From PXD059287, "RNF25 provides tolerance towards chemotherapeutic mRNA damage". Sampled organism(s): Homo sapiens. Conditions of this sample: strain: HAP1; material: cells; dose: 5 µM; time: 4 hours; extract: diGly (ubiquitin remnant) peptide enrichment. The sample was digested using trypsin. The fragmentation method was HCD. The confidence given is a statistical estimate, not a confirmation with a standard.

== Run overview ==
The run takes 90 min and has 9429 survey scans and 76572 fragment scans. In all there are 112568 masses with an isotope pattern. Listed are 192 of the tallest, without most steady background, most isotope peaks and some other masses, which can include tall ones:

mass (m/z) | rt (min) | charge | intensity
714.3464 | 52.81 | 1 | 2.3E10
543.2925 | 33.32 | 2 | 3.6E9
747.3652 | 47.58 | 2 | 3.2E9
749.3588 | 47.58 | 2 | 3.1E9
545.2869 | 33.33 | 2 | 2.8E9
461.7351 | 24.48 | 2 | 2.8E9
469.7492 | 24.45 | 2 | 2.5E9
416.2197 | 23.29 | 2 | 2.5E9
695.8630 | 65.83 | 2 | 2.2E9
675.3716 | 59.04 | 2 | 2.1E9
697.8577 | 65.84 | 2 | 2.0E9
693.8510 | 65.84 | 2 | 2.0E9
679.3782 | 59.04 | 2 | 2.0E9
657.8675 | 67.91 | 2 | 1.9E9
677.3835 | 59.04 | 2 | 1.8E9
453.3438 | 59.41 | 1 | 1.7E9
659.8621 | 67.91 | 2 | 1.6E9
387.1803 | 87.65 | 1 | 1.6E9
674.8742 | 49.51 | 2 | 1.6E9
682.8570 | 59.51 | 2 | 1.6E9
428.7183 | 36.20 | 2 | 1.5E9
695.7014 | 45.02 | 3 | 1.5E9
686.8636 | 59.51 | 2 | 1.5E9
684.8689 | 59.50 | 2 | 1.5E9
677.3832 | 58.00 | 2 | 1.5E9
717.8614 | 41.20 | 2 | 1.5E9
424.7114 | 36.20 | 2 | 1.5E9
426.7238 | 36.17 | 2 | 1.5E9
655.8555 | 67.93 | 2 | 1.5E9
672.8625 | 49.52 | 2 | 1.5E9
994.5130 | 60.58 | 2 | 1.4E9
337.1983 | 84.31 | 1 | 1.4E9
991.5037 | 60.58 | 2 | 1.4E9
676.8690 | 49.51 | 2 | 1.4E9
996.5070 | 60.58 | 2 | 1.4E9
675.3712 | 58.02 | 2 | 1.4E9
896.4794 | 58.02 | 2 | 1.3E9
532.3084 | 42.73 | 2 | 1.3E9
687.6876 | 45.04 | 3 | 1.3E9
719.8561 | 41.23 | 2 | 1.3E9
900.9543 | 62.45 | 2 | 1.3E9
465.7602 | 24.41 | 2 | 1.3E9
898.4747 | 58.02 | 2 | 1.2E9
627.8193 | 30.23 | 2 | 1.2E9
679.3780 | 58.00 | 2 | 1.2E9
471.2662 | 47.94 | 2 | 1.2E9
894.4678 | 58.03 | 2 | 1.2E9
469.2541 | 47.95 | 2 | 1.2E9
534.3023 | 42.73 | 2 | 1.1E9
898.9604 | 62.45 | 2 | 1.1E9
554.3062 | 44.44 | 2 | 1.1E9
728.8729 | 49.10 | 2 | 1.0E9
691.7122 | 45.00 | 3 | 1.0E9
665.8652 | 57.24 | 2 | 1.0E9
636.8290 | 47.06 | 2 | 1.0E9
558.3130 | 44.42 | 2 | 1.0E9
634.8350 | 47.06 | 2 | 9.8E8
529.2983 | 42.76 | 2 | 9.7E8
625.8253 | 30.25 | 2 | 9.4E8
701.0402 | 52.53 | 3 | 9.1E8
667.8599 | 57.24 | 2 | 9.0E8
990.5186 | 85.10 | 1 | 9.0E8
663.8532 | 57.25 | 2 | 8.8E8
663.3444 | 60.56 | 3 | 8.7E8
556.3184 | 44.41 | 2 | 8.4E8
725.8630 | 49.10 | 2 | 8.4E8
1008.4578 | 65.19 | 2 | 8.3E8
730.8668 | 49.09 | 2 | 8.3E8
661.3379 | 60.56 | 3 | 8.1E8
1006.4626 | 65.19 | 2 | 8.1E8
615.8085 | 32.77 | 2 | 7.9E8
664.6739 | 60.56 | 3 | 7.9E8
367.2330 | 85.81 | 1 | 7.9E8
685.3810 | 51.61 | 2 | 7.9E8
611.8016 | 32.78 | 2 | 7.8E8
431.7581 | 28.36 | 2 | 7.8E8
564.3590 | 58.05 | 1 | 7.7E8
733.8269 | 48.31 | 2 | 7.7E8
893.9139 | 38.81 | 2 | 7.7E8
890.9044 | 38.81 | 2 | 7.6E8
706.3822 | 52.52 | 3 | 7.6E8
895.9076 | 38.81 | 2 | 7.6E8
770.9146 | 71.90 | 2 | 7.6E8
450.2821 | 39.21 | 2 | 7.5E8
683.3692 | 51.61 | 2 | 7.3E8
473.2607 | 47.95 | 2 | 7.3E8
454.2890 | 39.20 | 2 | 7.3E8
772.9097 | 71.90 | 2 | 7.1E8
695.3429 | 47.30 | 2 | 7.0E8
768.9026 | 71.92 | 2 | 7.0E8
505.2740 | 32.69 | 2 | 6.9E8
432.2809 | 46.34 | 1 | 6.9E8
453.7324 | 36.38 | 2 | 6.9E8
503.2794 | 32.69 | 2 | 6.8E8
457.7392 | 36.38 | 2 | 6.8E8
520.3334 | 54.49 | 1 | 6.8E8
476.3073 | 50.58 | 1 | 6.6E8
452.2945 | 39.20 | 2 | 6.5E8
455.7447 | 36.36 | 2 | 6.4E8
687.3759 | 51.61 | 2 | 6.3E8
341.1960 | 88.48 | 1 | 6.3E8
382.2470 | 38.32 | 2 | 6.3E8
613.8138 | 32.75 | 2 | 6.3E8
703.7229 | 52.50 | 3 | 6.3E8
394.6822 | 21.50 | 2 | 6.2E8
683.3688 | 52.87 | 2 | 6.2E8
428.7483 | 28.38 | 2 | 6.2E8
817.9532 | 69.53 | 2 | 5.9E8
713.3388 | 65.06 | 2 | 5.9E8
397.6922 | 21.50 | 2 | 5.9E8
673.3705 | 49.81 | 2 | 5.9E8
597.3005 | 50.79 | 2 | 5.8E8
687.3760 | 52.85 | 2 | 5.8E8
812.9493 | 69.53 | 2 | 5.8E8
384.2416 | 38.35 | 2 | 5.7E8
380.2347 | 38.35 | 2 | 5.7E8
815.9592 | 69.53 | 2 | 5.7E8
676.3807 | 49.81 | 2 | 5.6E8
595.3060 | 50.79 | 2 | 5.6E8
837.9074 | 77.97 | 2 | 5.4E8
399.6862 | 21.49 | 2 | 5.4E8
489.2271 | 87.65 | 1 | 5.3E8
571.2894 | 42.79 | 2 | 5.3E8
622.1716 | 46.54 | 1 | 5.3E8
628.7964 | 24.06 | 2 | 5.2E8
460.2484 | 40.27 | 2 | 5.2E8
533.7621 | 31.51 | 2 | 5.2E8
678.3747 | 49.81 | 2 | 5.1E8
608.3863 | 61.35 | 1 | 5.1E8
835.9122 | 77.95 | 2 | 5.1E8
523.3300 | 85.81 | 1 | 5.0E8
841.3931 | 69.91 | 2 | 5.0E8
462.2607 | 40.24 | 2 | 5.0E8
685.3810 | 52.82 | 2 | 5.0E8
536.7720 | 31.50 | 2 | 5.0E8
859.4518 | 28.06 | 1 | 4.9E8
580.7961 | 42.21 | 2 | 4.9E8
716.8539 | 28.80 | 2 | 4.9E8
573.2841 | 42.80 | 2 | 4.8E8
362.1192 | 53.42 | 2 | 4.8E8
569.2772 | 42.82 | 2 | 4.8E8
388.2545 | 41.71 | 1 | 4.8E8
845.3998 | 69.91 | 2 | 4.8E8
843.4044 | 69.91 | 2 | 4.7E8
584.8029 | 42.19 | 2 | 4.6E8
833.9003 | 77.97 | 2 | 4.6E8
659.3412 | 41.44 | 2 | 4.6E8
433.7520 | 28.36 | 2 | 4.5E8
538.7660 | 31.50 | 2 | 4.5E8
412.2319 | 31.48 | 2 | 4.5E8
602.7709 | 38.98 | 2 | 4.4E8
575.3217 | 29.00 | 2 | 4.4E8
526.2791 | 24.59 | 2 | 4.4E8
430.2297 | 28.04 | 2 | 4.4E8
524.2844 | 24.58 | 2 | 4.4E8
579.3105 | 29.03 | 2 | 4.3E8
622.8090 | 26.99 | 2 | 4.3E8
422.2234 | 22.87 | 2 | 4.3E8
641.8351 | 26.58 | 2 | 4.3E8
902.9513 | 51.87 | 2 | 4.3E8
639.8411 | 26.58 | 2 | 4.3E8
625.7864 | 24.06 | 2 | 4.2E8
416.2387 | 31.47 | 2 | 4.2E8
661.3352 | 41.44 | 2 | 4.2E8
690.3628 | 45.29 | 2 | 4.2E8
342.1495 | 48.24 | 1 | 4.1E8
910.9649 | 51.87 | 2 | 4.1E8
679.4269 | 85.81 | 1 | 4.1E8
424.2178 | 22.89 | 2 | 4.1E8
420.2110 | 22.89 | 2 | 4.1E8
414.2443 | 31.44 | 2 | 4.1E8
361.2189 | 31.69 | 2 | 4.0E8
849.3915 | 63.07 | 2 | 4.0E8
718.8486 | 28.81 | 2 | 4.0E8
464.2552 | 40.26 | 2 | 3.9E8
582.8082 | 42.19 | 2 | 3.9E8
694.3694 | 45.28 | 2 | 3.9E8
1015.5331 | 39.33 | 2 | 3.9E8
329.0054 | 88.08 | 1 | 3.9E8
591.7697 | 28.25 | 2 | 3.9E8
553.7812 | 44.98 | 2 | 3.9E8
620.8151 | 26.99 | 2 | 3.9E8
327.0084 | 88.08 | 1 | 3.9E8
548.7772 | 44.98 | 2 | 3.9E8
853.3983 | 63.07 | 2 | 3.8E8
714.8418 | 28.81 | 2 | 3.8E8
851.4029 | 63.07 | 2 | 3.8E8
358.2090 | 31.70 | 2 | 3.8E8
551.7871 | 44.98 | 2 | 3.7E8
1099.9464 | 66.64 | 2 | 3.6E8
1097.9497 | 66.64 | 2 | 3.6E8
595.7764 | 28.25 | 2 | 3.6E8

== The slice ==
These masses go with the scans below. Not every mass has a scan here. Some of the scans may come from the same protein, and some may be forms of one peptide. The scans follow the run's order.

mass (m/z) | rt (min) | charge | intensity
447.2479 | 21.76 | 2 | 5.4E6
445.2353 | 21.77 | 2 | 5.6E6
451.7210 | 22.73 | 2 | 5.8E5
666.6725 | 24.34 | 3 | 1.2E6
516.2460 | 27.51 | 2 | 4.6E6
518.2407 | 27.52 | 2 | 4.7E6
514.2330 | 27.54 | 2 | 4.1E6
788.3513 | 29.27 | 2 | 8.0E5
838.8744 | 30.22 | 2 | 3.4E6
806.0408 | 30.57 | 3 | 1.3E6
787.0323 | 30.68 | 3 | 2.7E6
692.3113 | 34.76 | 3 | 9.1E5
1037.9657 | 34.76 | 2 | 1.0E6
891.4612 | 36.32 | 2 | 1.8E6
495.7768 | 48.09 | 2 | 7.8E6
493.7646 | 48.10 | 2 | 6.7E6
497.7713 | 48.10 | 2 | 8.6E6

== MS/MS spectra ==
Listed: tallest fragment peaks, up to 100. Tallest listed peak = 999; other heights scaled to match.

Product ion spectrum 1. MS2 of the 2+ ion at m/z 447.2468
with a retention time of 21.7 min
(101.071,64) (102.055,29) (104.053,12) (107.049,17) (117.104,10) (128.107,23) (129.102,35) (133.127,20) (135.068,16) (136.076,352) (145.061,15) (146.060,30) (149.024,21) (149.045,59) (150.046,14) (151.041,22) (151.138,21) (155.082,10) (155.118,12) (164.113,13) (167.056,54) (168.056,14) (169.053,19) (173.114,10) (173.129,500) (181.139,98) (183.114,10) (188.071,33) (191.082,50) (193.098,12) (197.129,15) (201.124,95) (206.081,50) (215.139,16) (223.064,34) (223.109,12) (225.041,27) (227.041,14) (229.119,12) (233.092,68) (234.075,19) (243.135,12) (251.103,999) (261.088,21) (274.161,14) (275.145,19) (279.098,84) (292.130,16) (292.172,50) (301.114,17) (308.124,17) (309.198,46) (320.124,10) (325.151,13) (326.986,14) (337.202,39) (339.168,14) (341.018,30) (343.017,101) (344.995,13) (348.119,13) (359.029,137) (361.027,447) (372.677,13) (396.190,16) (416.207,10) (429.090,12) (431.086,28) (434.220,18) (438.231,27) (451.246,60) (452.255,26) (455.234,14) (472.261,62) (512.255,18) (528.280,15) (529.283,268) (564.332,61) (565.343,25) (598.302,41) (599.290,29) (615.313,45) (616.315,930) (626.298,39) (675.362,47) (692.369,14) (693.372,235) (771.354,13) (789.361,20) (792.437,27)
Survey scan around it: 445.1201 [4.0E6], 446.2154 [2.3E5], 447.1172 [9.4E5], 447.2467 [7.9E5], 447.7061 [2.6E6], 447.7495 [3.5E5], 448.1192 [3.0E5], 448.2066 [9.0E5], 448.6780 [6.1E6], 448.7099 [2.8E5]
Peptide call: TVEINGEK[+4.0251] 90%
Protein: Ras-related protein Rab-35 (RAB35, Q15286) (or a close relative)
Peak identities: 102.055 (imm E), 133.127 (y1-18), 151.138 (y1), 173.129 (a2), 183.114 (b2-18), 201.124 (b2), 337.202 (y3), 434.220 (y4-17), 451.246 (y4), 564.332 (y5), 675.362 (y6-18), 693.372 (y6), 792.437 (y7)

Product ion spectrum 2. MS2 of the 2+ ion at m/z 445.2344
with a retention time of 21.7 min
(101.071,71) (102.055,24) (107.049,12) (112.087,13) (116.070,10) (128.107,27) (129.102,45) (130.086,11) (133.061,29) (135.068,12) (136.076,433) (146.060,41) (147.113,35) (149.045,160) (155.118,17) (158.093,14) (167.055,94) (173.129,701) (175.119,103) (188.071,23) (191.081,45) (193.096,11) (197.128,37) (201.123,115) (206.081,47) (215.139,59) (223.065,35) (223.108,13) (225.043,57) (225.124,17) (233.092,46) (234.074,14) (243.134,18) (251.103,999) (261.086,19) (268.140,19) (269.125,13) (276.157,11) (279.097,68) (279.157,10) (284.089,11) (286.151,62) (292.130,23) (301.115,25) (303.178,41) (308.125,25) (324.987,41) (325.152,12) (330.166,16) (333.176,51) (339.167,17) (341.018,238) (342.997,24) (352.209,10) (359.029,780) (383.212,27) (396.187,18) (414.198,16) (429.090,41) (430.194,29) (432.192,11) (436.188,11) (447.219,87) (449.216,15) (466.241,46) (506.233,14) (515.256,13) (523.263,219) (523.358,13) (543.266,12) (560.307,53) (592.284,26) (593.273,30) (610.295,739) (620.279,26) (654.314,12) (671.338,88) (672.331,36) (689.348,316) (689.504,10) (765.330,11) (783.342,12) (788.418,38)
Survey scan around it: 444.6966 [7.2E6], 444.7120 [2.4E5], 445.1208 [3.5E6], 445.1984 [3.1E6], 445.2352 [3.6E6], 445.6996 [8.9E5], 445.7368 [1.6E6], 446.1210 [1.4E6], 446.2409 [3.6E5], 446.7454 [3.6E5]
Compared with scan 1, this peptide measures about 4.02 Da lighter. Recurring here: scan 1's b2. Moved by the same mass: that scan's y1 to 147.113, y3 to 333.176, y4 to 447.219, y5 to 560.307, y6 to 689.348.
Peptide call: TVEINGEK 99%
Protein: Ras-related protein Rab-35 (RAB35, Q15286) (or a close relative)
Peak identities: 102.055 (imm E), 129.102 (y1-18), 130.086 (y1-17), 147.113 (y1), 173.129 (a2), 201.123 (b2), 276.157 (y2), 301.115 (internal NGE), 330.166 (b3), 333.176 (y3), 414.198 (internal EING), 430.194 (y4-17), 447.219 (y4), 560.307 (y5), 671.338 (y6-18), 689.348 (y6), 788.418 (y7)

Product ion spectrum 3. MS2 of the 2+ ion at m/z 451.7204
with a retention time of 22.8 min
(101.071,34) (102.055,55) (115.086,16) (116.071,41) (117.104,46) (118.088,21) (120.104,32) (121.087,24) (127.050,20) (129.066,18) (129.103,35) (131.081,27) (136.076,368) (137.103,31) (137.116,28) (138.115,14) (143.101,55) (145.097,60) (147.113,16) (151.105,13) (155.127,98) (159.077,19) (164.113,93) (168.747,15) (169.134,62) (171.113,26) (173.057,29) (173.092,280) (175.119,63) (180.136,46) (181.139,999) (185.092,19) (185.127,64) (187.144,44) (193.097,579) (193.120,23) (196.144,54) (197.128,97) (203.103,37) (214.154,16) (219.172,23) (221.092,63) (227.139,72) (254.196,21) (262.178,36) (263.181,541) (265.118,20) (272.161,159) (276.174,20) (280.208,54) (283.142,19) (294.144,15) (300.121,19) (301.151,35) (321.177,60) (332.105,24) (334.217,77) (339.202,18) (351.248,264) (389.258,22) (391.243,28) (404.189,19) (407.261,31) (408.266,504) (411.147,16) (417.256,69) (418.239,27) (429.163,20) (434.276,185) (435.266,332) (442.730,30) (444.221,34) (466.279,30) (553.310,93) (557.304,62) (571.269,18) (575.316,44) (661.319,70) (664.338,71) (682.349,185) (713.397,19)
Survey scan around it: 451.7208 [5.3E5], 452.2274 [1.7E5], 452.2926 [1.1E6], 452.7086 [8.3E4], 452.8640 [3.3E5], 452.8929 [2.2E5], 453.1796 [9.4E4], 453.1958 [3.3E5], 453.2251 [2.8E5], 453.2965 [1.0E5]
Peptide call: GYESDPVK[+8.0142] 90%
Protein: DNA topoisomerase 2-beta (TOP2B, Q02880)
Peak identities: 102.055 (imm E), 136.076 (imm Y), 137.116 (y1-18), 155.127 (y1), 193.097 (a2), 221.092 (b2), 254.196 (y2), 300.121 (internal SDP), 351.248 (y3), 429.163 (internal ESDP), 466.279 (y4), 553.310 (y5), 664.338 (y6-18), 682.349 (y6)

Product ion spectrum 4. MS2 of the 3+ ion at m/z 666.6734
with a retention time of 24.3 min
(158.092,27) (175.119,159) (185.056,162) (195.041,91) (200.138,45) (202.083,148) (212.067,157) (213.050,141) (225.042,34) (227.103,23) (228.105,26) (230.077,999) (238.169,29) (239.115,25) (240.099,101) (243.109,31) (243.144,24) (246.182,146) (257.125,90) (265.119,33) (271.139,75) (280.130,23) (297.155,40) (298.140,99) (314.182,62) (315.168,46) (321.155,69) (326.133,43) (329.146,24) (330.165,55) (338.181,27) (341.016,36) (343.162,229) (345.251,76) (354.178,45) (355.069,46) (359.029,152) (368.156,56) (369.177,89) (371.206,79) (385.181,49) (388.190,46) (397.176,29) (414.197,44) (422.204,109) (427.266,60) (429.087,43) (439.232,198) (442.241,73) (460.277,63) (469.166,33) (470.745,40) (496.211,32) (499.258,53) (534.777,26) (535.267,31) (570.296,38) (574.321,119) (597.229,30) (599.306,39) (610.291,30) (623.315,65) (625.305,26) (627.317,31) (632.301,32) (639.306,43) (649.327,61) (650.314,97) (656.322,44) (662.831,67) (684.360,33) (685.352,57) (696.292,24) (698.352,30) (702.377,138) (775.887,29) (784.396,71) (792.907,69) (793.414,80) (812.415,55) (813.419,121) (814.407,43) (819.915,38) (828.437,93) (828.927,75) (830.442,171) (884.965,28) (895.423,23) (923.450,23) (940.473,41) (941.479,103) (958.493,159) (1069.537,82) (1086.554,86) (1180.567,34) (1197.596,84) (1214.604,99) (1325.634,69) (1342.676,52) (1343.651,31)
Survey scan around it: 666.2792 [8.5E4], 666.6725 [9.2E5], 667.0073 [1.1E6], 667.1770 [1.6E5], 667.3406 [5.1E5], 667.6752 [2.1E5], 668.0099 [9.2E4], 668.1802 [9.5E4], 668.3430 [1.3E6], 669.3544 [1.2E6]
Peptide call: DNLAK[+114.0429]QQQQQQNDVVK 99%
Protein: Ras-related protein Rab-35 (RAB35, Q15286)
Peak identities: 202.083 (a2), 212.067 (b2-18), 213.050 (b2-17), 230.077 (b2), 243.109 (internal QN), 246.182 (y2), 257.125 (internal QQ), 314.182 (internal AK[+114.0429]), 315.168 (a3), 326.133 (b3-17), 329.146 (internal NDV), 343.162 (b3), 345.251 (y3), 371.206 (internal K[+114.0429]Q), 385.181 (internal QQQ), 397.176 (b4-17), 414.197 (b4), 427.266 (internal LAK[+114.0429]), 442.241 (internal AK[+114.0429]Q), 460.277 (y4), 470.745 (y8-18^2), 534.777 (y9-18^2), 535.267 (y9-17^2), 570.296 (internal AK[+114.0429]QQ), 574.321 (y5), 599.306 (y10-17^2), 627.317 (internal K[+114.0429]QQQ), 639.306 (b5-17), 662.831 (y11-18^2), 684.360 (y6-18), 685.352 (y6-17), 702.377 (y6), 784.396 (b6), 792.907 (y12^2), 793.414 (y12^2 M+1), 812.415 (y7-18), 813.419 (y7-17), 819.915 (y13-17^2), 828.437 (y13^2), 830.442 (y7), 884.965 (y14^2), 895.423 (b7-17), 940.473 (y8-18), 941.479 (y8-17), 958.493 (y8), 1069.537 (y9-17), 1086.554 (y9), 1197.596 (y10-17), 1214.604 (y10), 1325.634 (y11-17), 1342.676 (y11)

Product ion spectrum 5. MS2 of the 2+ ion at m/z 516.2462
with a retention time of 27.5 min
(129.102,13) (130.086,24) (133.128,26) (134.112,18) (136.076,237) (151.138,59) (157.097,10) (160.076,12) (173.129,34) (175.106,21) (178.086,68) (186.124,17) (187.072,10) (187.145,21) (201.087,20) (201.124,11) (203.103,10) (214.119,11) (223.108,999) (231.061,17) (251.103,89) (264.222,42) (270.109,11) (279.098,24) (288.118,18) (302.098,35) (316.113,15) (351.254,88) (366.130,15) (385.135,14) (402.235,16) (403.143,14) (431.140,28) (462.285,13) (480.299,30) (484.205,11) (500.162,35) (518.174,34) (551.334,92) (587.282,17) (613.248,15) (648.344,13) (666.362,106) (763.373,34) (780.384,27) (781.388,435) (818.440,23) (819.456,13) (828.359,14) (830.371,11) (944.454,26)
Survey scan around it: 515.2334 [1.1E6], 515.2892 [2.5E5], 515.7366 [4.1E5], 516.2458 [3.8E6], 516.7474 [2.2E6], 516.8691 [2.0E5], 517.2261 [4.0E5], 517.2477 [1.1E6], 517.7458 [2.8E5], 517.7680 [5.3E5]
Peptide call: SYDDAESLK[+4.0251] 99%
Protein: DNA topoisomerase 2-beta (TOP2B, Q02880)
Peak identities: 133.128 (y1-18), 134.112 (y1-17), 136.076 (imm Y), 151.138 (y1), 173.129 (internal SL-28), 187.072 (internal DA), 201.087 (internal AE), 201.124 (internal SL), 223.108 (a2), 231.061 (internal DD), 251.103 (b2), 264.222 (y2), 270.109 (internal AES-18), 279.098 (internal YD), 288.118 (internal AES), 302.098 (internal DDA), 316.113 (internal DAE), 351.254 (y3), 366.130 (b3), 403.143 (internal DAES), 431.140 (internal DDAE), 462.285 (y4-18), 480.299 (y4), 551.334 (y5), 648.344 (y6-18), 666.362 (y6), 763.373 (y7-18), 781.388 (y7), 944.454 (y8)

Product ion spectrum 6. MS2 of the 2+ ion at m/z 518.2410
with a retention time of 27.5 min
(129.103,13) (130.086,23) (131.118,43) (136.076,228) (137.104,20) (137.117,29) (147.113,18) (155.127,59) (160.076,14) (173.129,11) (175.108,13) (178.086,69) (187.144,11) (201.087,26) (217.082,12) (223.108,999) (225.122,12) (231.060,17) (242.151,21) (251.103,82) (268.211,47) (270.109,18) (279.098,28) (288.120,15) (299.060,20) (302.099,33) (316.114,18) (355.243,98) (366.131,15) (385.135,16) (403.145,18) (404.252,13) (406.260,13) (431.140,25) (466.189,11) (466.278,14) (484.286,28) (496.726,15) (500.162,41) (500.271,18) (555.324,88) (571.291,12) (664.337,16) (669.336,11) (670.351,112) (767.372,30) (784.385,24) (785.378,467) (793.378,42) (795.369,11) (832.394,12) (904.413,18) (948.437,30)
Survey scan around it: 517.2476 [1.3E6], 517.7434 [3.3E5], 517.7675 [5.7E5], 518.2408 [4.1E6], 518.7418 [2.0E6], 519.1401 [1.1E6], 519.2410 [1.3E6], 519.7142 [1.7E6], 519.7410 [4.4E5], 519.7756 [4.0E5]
Compared with scan 5, this peptide measures about 3.99 Da heavier. Shared peaks include that scan's b2 and b3. Shifted by that mass: scan 5's y1 to 155.127, y2 to 268.211, y3 to 355.243, y4 to 484.286, y5 to 555.324.
Peptide call: SYDDAESLK[+8.0142] 99%
Protein: DNA topoisomerase 2-beta (TOP2B, Q02880)
Peak identities: 136.076 (imm Y), 137.117 (y1-18), 155.127 (y1), 201.087 (internal AE), 217.082 (internal ES), 223.108 (a2), 231.060 (internal DD), 251.103 (b2), 268.211 (y2), 270.109 (internal AES-18), 279.098 (internal YD), 288.120 (internal AES), 302.099 (internal DDA), 316.114 (internal DAE), 355.243 (y3), 366.131 (b3), 403.145 (internal DAES), 431.140 (internal DDAE), 466.278 (y4-18), 484.286 (y4), 555.324 (y5), 670.351 (y6), 767.372 (y7-18), 785.378 (y7), 948.437 (y8)

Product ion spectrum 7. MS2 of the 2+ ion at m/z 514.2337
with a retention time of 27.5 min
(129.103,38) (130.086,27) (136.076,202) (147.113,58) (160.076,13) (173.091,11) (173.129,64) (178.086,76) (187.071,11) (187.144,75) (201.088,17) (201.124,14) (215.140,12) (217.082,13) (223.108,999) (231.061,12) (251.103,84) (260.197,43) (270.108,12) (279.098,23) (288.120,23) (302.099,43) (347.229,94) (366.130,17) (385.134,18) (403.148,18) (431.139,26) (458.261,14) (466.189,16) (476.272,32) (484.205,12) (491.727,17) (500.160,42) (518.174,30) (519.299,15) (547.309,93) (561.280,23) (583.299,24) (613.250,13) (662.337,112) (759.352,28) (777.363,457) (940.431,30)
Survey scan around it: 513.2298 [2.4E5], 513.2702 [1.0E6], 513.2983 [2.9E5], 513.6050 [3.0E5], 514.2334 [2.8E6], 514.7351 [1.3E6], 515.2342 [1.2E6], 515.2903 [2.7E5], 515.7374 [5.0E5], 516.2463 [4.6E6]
Compared with scan 5, this peptide measures about 4.03 Da lighter. Recurring here: scan 5's b2 and b3. Moved by the same mass: scan 5's y1 to 147.113, y2 to 260.197, y3 to 347.229, y4 to 476.272, y5 to 547.309.
Peptide call: SYDDAESLK 99%
Protein: DNA topoisomerase 2-beta (TOP2B, Q02880)
Peak identities: 129.103 (y1-18), 130.086 (y1-17), 136.076 (imm Y), 147.113 (y1), 173.091 (internal AE-28), 173.129 (internal SL-28), 187.071 (internal DA), 201.088 (internal AE), 201.124 (internal SL), 217.082 (internal ES), 223.108 (a2), 231.061 (internal DD), 251.103 (b2), 260.197 (y2), 270.108 (internal AES-18), 279.098 (internal YD), 288.120 (internal AES), 302.099 (internal DDA), 347.229 (y3), 366.130 (b3), 403.148 (internal DAES), 431.139 (internal DDAE), 458.261 (y4-18), 476.272 (y4), 547.309 (y5), 662.337 (y6), 759.352 (y7-18), 777.363 (y7), 940.431 (y8)

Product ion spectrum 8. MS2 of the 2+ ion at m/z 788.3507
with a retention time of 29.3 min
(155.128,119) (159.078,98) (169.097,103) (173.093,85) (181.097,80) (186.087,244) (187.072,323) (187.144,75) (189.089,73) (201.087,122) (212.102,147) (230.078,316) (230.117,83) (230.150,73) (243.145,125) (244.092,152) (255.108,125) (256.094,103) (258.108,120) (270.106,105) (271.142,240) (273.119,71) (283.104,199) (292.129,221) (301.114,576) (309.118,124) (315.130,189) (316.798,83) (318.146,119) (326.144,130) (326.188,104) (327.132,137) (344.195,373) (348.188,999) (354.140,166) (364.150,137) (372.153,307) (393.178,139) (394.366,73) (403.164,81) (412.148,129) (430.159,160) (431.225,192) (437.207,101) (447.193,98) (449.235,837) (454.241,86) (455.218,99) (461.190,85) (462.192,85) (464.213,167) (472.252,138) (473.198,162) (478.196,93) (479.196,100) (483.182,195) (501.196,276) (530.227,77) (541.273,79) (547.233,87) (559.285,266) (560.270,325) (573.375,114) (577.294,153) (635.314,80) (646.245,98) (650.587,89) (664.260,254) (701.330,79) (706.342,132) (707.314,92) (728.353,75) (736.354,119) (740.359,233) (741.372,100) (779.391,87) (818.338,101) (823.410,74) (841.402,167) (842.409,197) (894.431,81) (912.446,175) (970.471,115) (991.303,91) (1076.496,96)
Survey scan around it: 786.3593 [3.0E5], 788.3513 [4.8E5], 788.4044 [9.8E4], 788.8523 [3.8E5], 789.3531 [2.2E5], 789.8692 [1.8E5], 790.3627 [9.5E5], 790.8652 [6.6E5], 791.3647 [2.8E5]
Peptide call: ADGGAEYATYQTK[+114.0429]S 99%
Protein: Isoform B of Membrane cofactor protein (CD46, P15529-2) (or a close relative)
Peak identities: 159.078 (a2), 173.093 (internal AT), 186.087 (internal GGA), 187.072 (b2), 201.087 (internal AE), 230.078 (internal DGG), 244.092 (b3), 258.108 (internal GAE), 273.119 (a4), 283.104 (b4-18), 292.129 (internal YQ), 301.114 (b4), 315.130 (internal GGAE), 344.195 (internal TK[+114.0429]), 348.188 (y2), 354.140 (b5-18), 364.150 (internal AEY), 372.153 (b5), 393.178 (internal TYQ), 431.225 (y3-18), 449.235 (y3), 454.241 (internal QTK[+114.0429]-18), 464.213 (internal ATYQ), 472.252 (internal QTK[+114.0429]), 473.198 (a6), 483.182 (b6-18), 501.196 (b6), 559.285 (y4-18), 560.270 (y4-17), 577.294 (y4), 635.314 (internal YQTK[+114.0429]), 646.245 (b7-18), 664.260 (b7), 740.359 (y5), 818.338 (b9-18), 841.402 (y6), 894.431 (y7-18), 912.446 (y7)

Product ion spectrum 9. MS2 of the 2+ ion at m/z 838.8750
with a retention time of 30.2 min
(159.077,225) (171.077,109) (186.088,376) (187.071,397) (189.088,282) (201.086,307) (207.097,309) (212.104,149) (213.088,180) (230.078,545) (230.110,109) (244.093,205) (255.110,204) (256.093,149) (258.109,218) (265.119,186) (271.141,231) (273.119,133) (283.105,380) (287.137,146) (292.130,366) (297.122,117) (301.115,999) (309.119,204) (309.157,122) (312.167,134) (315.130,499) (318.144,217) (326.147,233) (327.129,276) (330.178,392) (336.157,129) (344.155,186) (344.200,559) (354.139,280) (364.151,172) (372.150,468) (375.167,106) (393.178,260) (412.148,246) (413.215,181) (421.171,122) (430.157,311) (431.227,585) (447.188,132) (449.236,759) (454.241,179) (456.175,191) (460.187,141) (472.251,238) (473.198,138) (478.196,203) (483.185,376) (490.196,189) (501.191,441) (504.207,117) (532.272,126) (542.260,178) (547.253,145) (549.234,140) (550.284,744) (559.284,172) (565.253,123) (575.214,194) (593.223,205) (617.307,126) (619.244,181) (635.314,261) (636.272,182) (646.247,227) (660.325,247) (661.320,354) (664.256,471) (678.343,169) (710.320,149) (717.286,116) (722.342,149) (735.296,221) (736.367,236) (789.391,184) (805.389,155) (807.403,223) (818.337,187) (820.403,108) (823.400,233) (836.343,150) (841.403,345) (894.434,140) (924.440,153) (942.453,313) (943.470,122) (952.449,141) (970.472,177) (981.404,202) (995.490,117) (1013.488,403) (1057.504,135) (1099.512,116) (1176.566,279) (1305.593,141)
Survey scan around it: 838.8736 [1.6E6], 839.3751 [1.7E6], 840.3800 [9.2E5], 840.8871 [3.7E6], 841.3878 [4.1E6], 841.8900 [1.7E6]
Compared with scan 8, this peptide measures about 101.05 Da heavier. The peaks in common include that scan's b2, b3, b4, b5, b6 and b7. Shifted by that mass: that scan's y2 to 449.236 (y3 here), y3 to 550.284 (y4 here), y4 to 678.343 (y5 here), y5 to 841.403 (y6 here), y6 to 942.453 (y7 here).
Peptide call: ADGGAEYATYQTK[+114.0429]ST 99%
Protein: Isoform B of Membrane cofactor protein (CD46, P15529-2) (or a close relative)
Peak identities: 159.077 (a2), 186.088 (internal GGA), 187.071 (b2), 189.088 (y2-18), 201.086 (internal AE), 207.097 (y2), 230.078 (internal DGG), 244.093 (b3), 258.109 (internal GAE), 265.119 (internal TY), 273.119 (a4), 283.105 (b4-18), 292.130 (internal YQ), 301.115 (b4), 312.167 (internal K[+114.0429]S-18), 315.130 (internal GGAE), 318.144 (internal YAT-18), 330.178 (internal K[+114.0429]S), 336.157 (internal YAT), 344.155 (a5), 354.139 (b5-18), 364.151 (internal AEY), 372.150 (b5), 375.167 (internal TYQ-18), 393.178 (internal TYQ), 421.171 (internal GAEY), 431.227 (y3-18), 449.236 (y3), 454.241 (internal QTK[+114.0429]-18), 472.251 (internal QTK[+114.0429]), 473.198 (a6), 483.185 (b6-18), 501.191 (b6), 532.272 (y4-18), 550.284 (y4), 559.284 (internal QTK[+114.0429]S), 635.314 (internal YQTK[+114.0429]), 646.247 (b7-18), 660.325 (y5-18), 661.320 (y5-17), 664.256 (b7), 678.343 (y5), 717.286 (b8-18), 735.296 (b8), 818.337 (b9-18), 823.400 (y6-18), 836.343 (b9), 841.403 (y6), 924.440 (y7-18), 942.453 (y7), 981.404 (b10-18), 995.490 (y8-18), 1013.488 (y8), 1176.566 (y9), 1305.593 (y10)

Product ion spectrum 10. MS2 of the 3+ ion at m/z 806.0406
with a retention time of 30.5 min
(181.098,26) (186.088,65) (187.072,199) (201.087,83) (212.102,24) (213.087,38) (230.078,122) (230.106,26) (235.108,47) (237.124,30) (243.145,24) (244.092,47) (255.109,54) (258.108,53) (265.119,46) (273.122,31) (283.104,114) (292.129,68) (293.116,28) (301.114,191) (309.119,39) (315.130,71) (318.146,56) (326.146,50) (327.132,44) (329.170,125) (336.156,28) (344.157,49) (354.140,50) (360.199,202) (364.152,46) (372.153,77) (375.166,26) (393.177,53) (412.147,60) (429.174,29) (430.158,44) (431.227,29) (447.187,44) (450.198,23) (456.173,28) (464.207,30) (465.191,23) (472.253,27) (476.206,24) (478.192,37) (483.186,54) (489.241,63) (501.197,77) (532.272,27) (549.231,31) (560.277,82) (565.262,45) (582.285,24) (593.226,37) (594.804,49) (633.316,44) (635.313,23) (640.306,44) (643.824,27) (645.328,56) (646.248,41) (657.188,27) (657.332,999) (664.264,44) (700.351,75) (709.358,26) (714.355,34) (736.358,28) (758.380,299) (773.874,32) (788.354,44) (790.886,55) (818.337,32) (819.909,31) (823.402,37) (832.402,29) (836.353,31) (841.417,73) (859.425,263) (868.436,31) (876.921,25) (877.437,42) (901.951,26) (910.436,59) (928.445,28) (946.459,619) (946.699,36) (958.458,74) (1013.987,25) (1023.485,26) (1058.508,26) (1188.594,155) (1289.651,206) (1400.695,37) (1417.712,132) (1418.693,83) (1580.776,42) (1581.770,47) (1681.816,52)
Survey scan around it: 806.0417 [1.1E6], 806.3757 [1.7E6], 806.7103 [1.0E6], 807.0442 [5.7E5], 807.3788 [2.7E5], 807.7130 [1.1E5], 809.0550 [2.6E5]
Relative to scan 9, the neutral mass is about 739.36 Da heavier. Recurring here: scan 9's b2, b3, b4, b5, b6, b7 and b9. Shifted by that mass: that scan's y2 to 946.459 (y9 here), y3 to 1188.594 (y10 here), y4 to 1289.651 (y11 here), y5 to 1417.712 (y12 here), y6 to 1580.776 (y13 here).
Peptide call: ADGGAEYATYQTK[+114.0429]STTPAEQRG 99%
Protein: Isoform B of Membrane cofactor protein (CD46, P15529-2) (or a close relative)
Peak identities: 186.088 (internal GGA), 187.072 (b2), 201.087 (internal AE), 230.078 (internal DGG), 235.108 (internal YA), 237.124 (internal TY-28), 244.092 (b3), 258.108 (internal EQ), 265.119 (internal TY), 283.104 (b4-18), 292.129 (internal YQ), 293.116 (internal EY), 301.114 (b4), 315.130 (internal GGAE), 318.146 (internal YAT-18), 329.170 (y6^2), 336.156 (internal YAT), 344.157 (a5), 354.140 (b5-18), 360.199 (y3), 364.152 (internal AEY), 372.153 (b5), 375.166 (internal TYQ-18), 393.177 (internal TYQ), 431.227 (internal TK[+114.0429]S), 472.253 (internal QTK[+114.0429]), 483.186 (b6-18), 489.241 (y4), 501.197 (b6), 532.272 (internal TK[+114.0429]ST), 560.277 (y5), 594.804 (y10^2), 635.313 (internal YQTK[+114.0429]), 640.306 (y6-17), 645.328 (y11^2), 646.248 (b7-18), 657.332 (y6), 664.264 (b7), 700.351 (y12-18^2), 709.358 (y12^2), 758.380 (y7), 790.886 (y13^2), 818.337 (b9-18), 832.402 (y14-18^2), 836.353 (b9), 841.417 (y14^2), 859.425 (y8), 876.921 (y15^2), 928.445 (y9-18), 946.459 (y9), 958.458 (y16^2), 1013.987 (y17-18^2), 1058.508 (y18^2), 1188.594 (y10), 1289.651 (y11), 1400.695 (y12-17), 1417.712 (y12), 1580.776 (y13), 1581.770 (y13 M+1), 1681.816 (y14)

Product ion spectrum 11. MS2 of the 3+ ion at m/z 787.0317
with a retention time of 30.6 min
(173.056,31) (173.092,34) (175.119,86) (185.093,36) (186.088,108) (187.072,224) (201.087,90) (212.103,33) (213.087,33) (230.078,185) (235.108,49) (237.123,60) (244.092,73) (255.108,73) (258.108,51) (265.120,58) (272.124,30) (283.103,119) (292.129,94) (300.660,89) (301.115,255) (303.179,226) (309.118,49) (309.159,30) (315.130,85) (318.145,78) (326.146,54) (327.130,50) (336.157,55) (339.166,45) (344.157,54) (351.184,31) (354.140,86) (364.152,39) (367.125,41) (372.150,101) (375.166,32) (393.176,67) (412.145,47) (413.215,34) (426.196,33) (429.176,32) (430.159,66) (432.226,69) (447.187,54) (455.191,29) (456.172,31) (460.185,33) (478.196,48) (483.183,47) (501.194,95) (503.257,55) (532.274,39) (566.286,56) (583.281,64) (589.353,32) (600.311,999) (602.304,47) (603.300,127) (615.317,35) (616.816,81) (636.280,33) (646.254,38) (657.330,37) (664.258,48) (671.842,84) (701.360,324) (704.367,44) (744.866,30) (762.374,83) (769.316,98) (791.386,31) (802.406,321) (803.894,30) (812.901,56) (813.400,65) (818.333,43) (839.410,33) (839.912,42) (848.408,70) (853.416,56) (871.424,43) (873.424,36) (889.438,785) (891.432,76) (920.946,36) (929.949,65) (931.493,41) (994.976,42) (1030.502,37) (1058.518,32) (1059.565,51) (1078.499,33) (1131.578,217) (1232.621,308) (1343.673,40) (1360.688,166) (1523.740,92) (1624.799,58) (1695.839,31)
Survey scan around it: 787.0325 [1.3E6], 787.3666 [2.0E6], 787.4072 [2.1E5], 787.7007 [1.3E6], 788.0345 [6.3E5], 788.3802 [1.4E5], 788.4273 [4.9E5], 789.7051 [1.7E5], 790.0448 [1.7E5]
Compared with scan 10, this peptide measures about 57.03 Da lighter. The peaks in common include scan 10's b2, b3, b4, b5, b6 and b7. Shifted by that mass, divided by the ion's charge: scan 10's y3 to 303.179 (y2 here), y5 to 503.257 (y4 here), y6 to 600.311 (y5 here), y6^2 to 300.660 (y5^2 here), y7 to 701.360 (y6 here).
Peptide call: ADGGAEYATYQTK[+114.0429]STTPAEQR 99%
Protein: Isoform B of Membrane cofactor protein (CD46, P15529-2) (or a close relative)
Peak identities: 173.056 (internal DG), 173.092 (internal AT), 175.119 (y1), 186.088 (internal GGA), 187.072 (b2), 201.087 (internal AE), 230.078 (internal DGG), 235.108 (internal YA), 237.123 (internal TY-28), 244.092 (b3), 258.108 (internal EQ), 265.120 (internal TY), 283.103 (b4-18), 292.129 (internal YQ), 300.660 (y5^2), 301.115 (b4), 303.179 (y2), 315.130 (internal GGAE), 318.145 (internal YAT-18), 336.157 (internal YAT), 344.157 (a5), 351.184 (y6^2), 354.140 (b5-18), 364.152 (internal AEY), 372.150 (b5), 375.166 (internal TYQ-18), 393.176 (internal TYQ), 426.196 (internal PAEQ), 432.226 (y3), 483.183 (b6-18), 501.194 (b6), 503.257 (y4), 532.274 (internal TK[+114.0429]ST), 566.286 (y9^2), 583.281 (y5-17), 600.311 (y5), 616.816 (y10^2), 646.254 (b7-18), 664.258 (b7), 671.842 (y11-18^2), 701.360 (y6), 762.374 (y12^2), 802.406 (y7), 803.894 (y13-18^2), 812.901 (y13^2), 813.400 (y13^2 M+1), 818.333 (b9-18), 839.410 (y14-18^2), 839.912 (y14-17^2), 848.408 (y14^2), 871.424 (y8-18), 889.438 (y8), 920.946 (y15-18^2), 929.949 (y15^2), 1058.518 (y18^2), 1078.499 (y19-17^2), 1131.578 (y9), 1232.621 (y10), 1343.673 (y11-17), 1360.688 (y11), 1523.740 (y12), 1624.799 (y13), 1695.839 (y14)

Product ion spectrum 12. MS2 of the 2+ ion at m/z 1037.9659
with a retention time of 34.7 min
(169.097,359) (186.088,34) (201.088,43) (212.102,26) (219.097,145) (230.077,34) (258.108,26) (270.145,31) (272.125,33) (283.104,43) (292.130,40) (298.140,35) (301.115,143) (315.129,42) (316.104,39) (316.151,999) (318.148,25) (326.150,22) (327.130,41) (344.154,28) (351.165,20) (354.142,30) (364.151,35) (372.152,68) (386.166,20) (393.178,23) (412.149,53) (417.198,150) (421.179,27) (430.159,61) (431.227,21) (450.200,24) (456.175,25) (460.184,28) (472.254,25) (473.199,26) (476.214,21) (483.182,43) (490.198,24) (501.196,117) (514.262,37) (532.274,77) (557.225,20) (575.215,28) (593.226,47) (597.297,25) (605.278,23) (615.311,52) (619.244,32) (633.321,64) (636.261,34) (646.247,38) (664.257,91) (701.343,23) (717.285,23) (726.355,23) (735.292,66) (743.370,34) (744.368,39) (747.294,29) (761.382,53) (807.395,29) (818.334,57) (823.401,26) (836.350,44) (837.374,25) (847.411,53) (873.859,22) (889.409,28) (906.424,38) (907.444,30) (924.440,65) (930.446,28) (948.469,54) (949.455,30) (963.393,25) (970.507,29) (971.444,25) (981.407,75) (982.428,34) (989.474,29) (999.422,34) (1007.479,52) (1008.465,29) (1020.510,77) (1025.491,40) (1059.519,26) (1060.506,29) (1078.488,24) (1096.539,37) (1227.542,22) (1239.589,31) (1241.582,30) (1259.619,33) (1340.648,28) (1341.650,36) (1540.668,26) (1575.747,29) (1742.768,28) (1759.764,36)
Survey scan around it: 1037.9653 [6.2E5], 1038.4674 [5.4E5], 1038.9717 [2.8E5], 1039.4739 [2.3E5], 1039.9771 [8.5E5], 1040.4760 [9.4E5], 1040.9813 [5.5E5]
Against scan 11, the neutral mass is about 284.16 Da lighter. The peaks in common include scan 11's b4, b5, b6 and b7. Shifted by that mass: that scan's y4 to 219.097 (y2 here), y5 to 316.151 (y3 here), y6 to 417.198 (y4 here), y8 to 605.278 (y6 here), y9 to 847.411 (y7 here).
Peptide call: ADGGAEYATYQTK[+114.0429]STTPAE 99%
Protein: Isoform B of Membrane cofactor protein (CD46, P15529-2) (or a close relative)
Peak identities: 169.097 (internal PA), 186.088 (internal GGA), 201.088 (y2-18), 219.097 (y2), 230.077 (internal DGG), 258.108 (internal GAE), 270.145 (internal TPA), 283.104 (b4-18), 292.130 (internal YQ), 298.140 (y3-18), 301.115 (b4), 315.129 (internal GGAE), 316.151 (y3), 344.154 (a5), 354.142 (b5-18), 364.151 (internal AEY), 372.152 (b5), 393.178 (internal TYQ), 417.198 (y4), 431.227 (internal TK[+114.0429]S), 472.254 (internal QTK[+114.0429]), 473.199 (a6), 483.182 (b6-18), 501.196 (b6), 532.274 (internal TK[+114.0429]ST), 605.278 (y6), 636.261 (a7), 646.247 (b7-18), 664.257 (b7), 717.285 (b8-18), 735.292 (b8), 818.334 (b9-18), 836.350 (b9), 847.411 (y7), 930.446 (y8-18), 948.469 (y8), 981.407 (b10-18), 999.422 (b10), 1239.589 (y10), 1340.648 (y11), 1341.650 (y11 M+1), 1540.668 (b14-17), 1742.768 (b16-17), 1759.764 (b16)

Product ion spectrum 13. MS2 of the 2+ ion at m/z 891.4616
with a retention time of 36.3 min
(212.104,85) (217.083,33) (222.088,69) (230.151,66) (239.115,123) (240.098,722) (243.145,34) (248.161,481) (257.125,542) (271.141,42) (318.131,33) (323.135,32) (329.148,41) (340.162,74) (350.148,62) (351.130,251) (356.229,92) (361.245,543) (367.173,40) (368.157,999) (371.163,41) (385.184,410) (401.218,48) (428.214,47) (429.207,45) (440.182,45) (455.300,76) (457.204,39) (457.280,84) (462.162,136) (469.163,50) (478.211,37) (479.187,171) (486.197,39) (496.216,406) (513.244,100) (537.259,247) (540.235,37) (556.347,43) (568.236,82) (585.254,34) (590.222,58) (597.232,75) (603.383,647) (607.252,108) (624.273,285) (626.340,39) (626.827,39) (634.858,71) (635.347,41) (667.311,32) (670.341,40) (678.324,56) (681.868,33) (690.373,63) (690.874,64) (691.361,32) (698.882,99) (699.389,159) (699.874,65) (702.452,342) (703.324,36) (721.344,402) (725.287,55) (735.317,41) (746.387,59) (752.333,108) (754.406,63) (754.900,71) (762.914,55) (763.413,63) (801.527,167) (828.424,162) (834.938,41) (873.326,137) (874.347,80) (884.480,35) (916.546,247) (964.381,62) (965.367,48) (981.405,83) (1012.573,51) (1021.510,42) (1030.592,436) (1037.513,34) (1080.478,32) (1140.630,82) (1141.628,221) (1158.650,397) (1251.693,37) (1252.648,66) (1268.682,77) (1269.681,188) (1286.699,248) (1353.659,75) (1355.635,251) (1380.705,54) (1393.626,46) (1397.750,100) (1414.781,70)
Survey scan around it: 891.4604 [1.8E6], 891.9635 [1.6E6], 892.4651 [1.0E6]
Peptide call: [-17.0265]-QQQQQQNDVVK[+114.0429]LTK 99%
Protein: Ras-related protein Rab-35 (RAB35, Q15286)
Peak identities: 212.104 (a2), 222.088 (b2-18), 230.151 (y2-18), 240.098 (b2), 248.161 (y2), 257.125 (internal QQ), 329.148 (internal NDV), 340.162 (a3), 350.148 (b3-18), 351.130 (b3-17), 356.229 (internal K[+114.0429]L), 361.245 (y3), 368.157 (b3), 385.184 (internal QQQ), 428.214 (internal NDVV), 455.300 (internal VK[+114.0429]L), 457.204 (internal QNDV), 457.280 (internal K[+114.0429]LT), 479.187 (b4-17), 486.197 (internal QQND), 496.216 (b4), 513.244 (internal QQQQ), 556.347 (internal VK[+114.0429]LT), 603.383 (y4), 607.252 (b5-17), 624.273 (b5), 634.858 (y10-18^2), 635.347 (y10-17^2), 698.882 (y11-18^2), 699.389 (y11-18^2 M+1), 702.452 (y5), 752.333 (b6), 762.914 (y12-18^2), 763.413 (y12-18^2 M+1), 801.527 (y6), 916.546 (y7), 964.381 (b8-17), 981.405 (b8), 1012.573 (y8-18), 1030.592 (y8), 1080.478 (b9), 1140.630 (y9-18), 1141.628 (y9-17), 1158.650 (y9), 1269.681 (y10-17), 1286.699 (y10), 1397.750 (y11-17)

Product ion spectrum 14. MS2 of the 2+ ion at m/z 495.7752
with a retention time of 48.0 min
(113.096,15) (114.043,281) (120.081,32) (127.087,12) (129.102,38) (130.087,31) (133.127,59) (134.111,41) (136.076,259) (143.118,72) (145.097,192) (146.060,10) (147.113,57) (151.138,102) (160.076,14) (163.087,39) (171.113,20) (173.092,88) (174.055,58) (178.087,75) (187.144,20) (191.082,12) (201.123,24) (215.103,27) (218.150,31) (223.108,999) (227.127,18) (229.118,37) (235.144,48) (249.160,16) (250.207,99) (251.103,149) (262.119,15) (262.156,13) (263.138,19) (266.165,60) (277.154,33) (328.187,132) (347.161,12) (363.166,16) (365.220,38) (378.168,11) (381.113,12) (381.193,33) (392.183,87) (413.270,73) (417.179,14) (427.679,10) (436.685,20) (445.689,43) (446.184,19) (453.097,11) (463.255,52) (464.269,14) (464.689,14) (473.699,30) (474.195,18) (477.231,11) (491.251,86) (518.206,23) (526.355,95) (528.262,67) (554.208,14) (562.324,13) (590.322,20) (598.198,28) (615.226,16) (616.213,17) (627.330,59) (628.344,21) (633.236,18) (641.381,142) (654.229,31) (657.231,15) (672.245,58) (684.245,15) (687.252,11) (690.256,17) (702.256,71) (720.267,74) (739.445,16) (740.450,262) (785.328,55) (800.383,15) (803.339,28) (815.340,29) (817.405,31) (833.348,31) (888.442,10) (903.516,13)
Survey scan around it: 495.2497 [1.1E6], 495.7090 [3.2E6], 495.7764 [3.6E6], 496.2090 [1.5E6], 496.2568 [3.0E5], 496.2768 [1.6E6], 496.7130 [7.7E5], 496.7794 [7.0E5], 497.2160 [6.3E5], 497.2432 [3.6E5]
Peptide call: SYVDLYVK[+4.0251] 99%
Protein: DNA topoisomerase 2-beta (TOP2B, Q02880)
Peak identities: 133.127 (y1-18), 134.111 (y1-17), 136.076 (imm Y), 151.138 (y1), 201.123 (internal DL-28), 215.103 (internal VD), 223.108 (a2), 229.118 (internal DL), 235.144 (internal YV-28), 249.160 (internal LY-28), 250.207 (y2), 251.103 (b2), 263.138 (internal YV), 277.154 (internal LY), 328.187 (internal VDL), 378.168 (internal YVD), 392.183 (internal DLY), 413.270 (y3), 491.251 (internal YVDL), 526.355 (y4), 641.381 (y5), 740.450 (y6), 903.516 (y7)

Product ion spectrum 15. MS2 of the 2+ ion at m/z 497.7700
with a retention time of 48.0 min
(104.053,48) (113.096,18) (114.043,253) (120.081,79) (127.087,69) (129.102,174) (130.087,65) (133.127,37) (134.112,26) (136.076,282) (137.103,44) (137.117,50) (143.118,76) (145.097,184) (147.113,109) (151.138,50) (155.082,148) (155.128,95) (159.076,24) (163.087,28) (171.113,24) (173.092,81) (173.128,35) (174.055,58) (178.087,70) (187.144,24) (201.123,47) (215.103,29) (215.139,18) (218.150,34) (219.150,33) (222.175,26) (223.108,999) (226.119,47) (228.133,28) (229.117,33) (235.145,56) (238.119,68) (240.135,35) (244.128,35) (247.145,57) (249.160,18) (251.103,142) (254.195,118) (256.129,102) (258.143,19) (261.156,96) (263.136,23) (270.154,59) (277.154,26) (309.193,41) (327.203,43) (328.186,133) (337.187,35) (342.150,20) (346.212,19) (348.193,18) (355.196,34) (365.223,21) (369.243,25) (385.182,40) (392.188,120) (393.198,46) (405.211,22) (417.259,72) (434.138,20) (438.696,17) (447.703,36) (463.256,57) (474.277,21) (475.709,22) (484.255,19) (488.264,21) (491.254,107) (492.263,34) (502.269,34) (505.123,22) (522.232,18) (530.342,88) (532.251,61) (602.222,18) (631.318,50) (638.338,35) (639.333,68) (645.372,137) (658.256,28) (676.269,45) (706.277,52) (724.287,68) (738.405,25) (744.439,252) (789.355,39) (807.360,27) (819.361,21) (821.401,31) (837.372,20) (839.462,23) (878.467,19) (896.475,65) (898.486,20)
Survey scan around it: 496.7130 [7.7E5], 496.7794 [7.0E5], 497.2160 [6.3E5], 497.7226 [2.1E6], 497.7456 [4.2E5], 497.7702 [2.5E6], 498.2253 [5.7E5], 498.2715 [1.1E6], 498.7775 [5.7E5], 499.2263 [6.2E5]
Compared with scan 14, this peptide measures about 3.99 Da heavier. Shared peaks include scan 14's b2. Shifted by that mass: that scan's y1 to 155.128, y2 to 254.195, y3 to 417.259, y4 to 530.342, y5 to 645.372.
Peptide call: SYVDLYVK[+8.0142] 99%
Protein: DNA topoisomerase 2-beta (TOP2B, Q02880)
Peak identities: 136.076 (imm Y), 137.117 (y1-18), 155.128 (y1), 223.108 (a2), 251.103 (b2), 254.195 (y2), 328.186 (internal VDL), 417.259 (y3), 491.254 (internal YVDL), 530.342 (y4), 645.372 (y5), 744.439 (y6)

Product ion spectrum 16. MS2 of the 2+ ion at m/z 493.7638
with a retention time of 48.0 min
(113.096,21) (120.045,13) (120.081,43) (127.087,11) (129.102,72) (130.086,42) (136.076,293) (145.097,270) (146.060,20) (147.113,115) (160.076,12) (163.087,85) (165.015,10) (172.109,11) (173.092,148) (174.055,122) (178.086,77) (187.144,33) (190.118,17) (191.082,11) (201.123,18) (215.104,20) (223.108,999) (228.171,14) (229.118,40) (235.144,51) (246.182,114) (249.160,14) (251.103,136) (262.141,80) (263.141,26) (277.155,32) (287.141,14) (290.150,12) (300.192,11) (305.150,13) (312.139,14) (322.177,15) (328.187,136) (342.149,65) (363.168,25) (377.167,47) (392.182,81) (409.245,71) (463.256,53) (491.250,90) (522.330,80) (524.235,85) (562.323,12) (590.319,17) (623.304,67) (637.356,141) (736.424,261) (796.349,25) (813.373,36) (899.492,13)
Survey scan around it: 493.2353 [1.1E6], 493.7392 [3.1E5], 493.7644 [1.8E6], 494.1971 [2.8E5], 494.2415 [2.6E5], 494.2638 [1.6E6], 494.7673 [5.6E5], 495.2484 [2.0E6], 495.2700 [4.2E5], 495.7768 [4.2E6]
Relative to scan 14, the neutral mass is about 4.02 Da lighter. Shared peaks include that scan's b2. Shifted by that mass: scan 14's y1 to 147.113, y2 to 246.182, y3 to 409.245, y4 to 522.330, y5 to 637.356.
Peptide call: SYVDLYVK 99%
Protein: DNA topoisomerase 2-beta (TOP2B, Q02880)
Peak identities: 129.102 (y1-18), 130.086 (y1-17), 136.076 (imm Y), 147.113 (y1), 201.123 (internal DL-28), 215.104 (internal VD), 223.108 (a2), 228.171 (y2-18), 229.118 (internal DL), 235.144 (internal YV-28), 246.182 (y2), 249.160 (internal LY-28), 251.103 (b2), 263.141 (internal YV), 277.155 (internal LY), 322.177 (a3), 328.187 (internal VDL), 392.182 (internal DLY), 409.245 (y3), 491.250 (internal YVDL), 522.330 (y4), 637.356 (y5), 736.424 (y6), 899.492 (y7)

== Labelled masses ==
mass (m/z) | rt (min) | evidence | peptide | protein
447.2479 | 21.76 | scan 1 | TVEINGEK[+4.0251] | RAB35 (or a close relative)
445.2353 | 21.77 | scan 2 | TVEINGEK | RAB35 (or a close relative)
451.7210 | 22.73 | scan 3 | GYESDPVK[+8.0142] | TOP2B
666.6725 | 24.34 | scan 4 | DNLAK[+114.0429]QQQQQQNDVVK | RAB35
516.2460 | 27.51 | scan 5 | SYDDAESLK[+4.0251] | TOP2B
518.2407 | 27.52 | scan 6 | SYDDAESLK[+8.0142] | TOP2B
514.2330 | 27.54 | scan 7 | SYDDAESLK | TOP2B
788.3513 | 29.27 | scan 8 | ADGGAEYATYQTK[+114.0429]S | CD46 (or a close relative)
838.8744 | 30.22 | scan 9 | ADGGAEYATYQTK[+114.0429]ST | CD46 (or a close relative)
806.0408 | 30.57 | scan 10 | ADGGAEYATYQTK[+114.0429]STTPAEQRG | CD46 (or a close relative)
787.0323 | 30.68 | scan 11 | ADGGAEYATYQTK[+114.0429]STTPAEQR | CD46 (or a close relative)
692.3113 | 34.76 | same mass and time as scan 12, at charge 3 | ADGGAEYATYQTK[+114.0429]STTPAE | CD46 (or a close relative)
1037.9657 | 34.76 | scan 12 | ADGGAEYATYQTK[+114.0429]STTPAE | CD46 (or a close relative)
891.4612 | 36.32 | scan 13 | [-17.0265]-QQQQQQNDVVK[+114.0429]LTK | RAB35
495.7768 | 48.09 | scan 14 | SYVDLYVK[+4.0251] | TOP2B
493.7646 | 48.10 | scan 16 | SYVDLYVK | TOP2B
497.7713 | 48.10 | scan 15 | SYVDLYVK[+8.0142] | TOP2B

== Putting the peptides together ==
- Scans 1, 2, 4 and 13: 3 peptides of Ras-related protein Rab-35 (RAB35, Q15286). These scans cover residues 49-56 and 174-192 of its 201 residues. 1 of the peptides could also come from a close relative.
- Scans 3, 5, 6, 7, 14, 15 and 16: 3 peptides of DNA topoisomerase 2-beta (TOP2B, Q02880). These scans cover residues 290-297, 542-550 and 1102-1109 of its 1626 residues.
- Scans 8, 9, 10, 11 and 12: 5 peptides of Isoform B of Membrane cofactor protein (CD46, P15529-2). These scans cover residues 378-399 of its 399 residues. Each could also come from a close relative.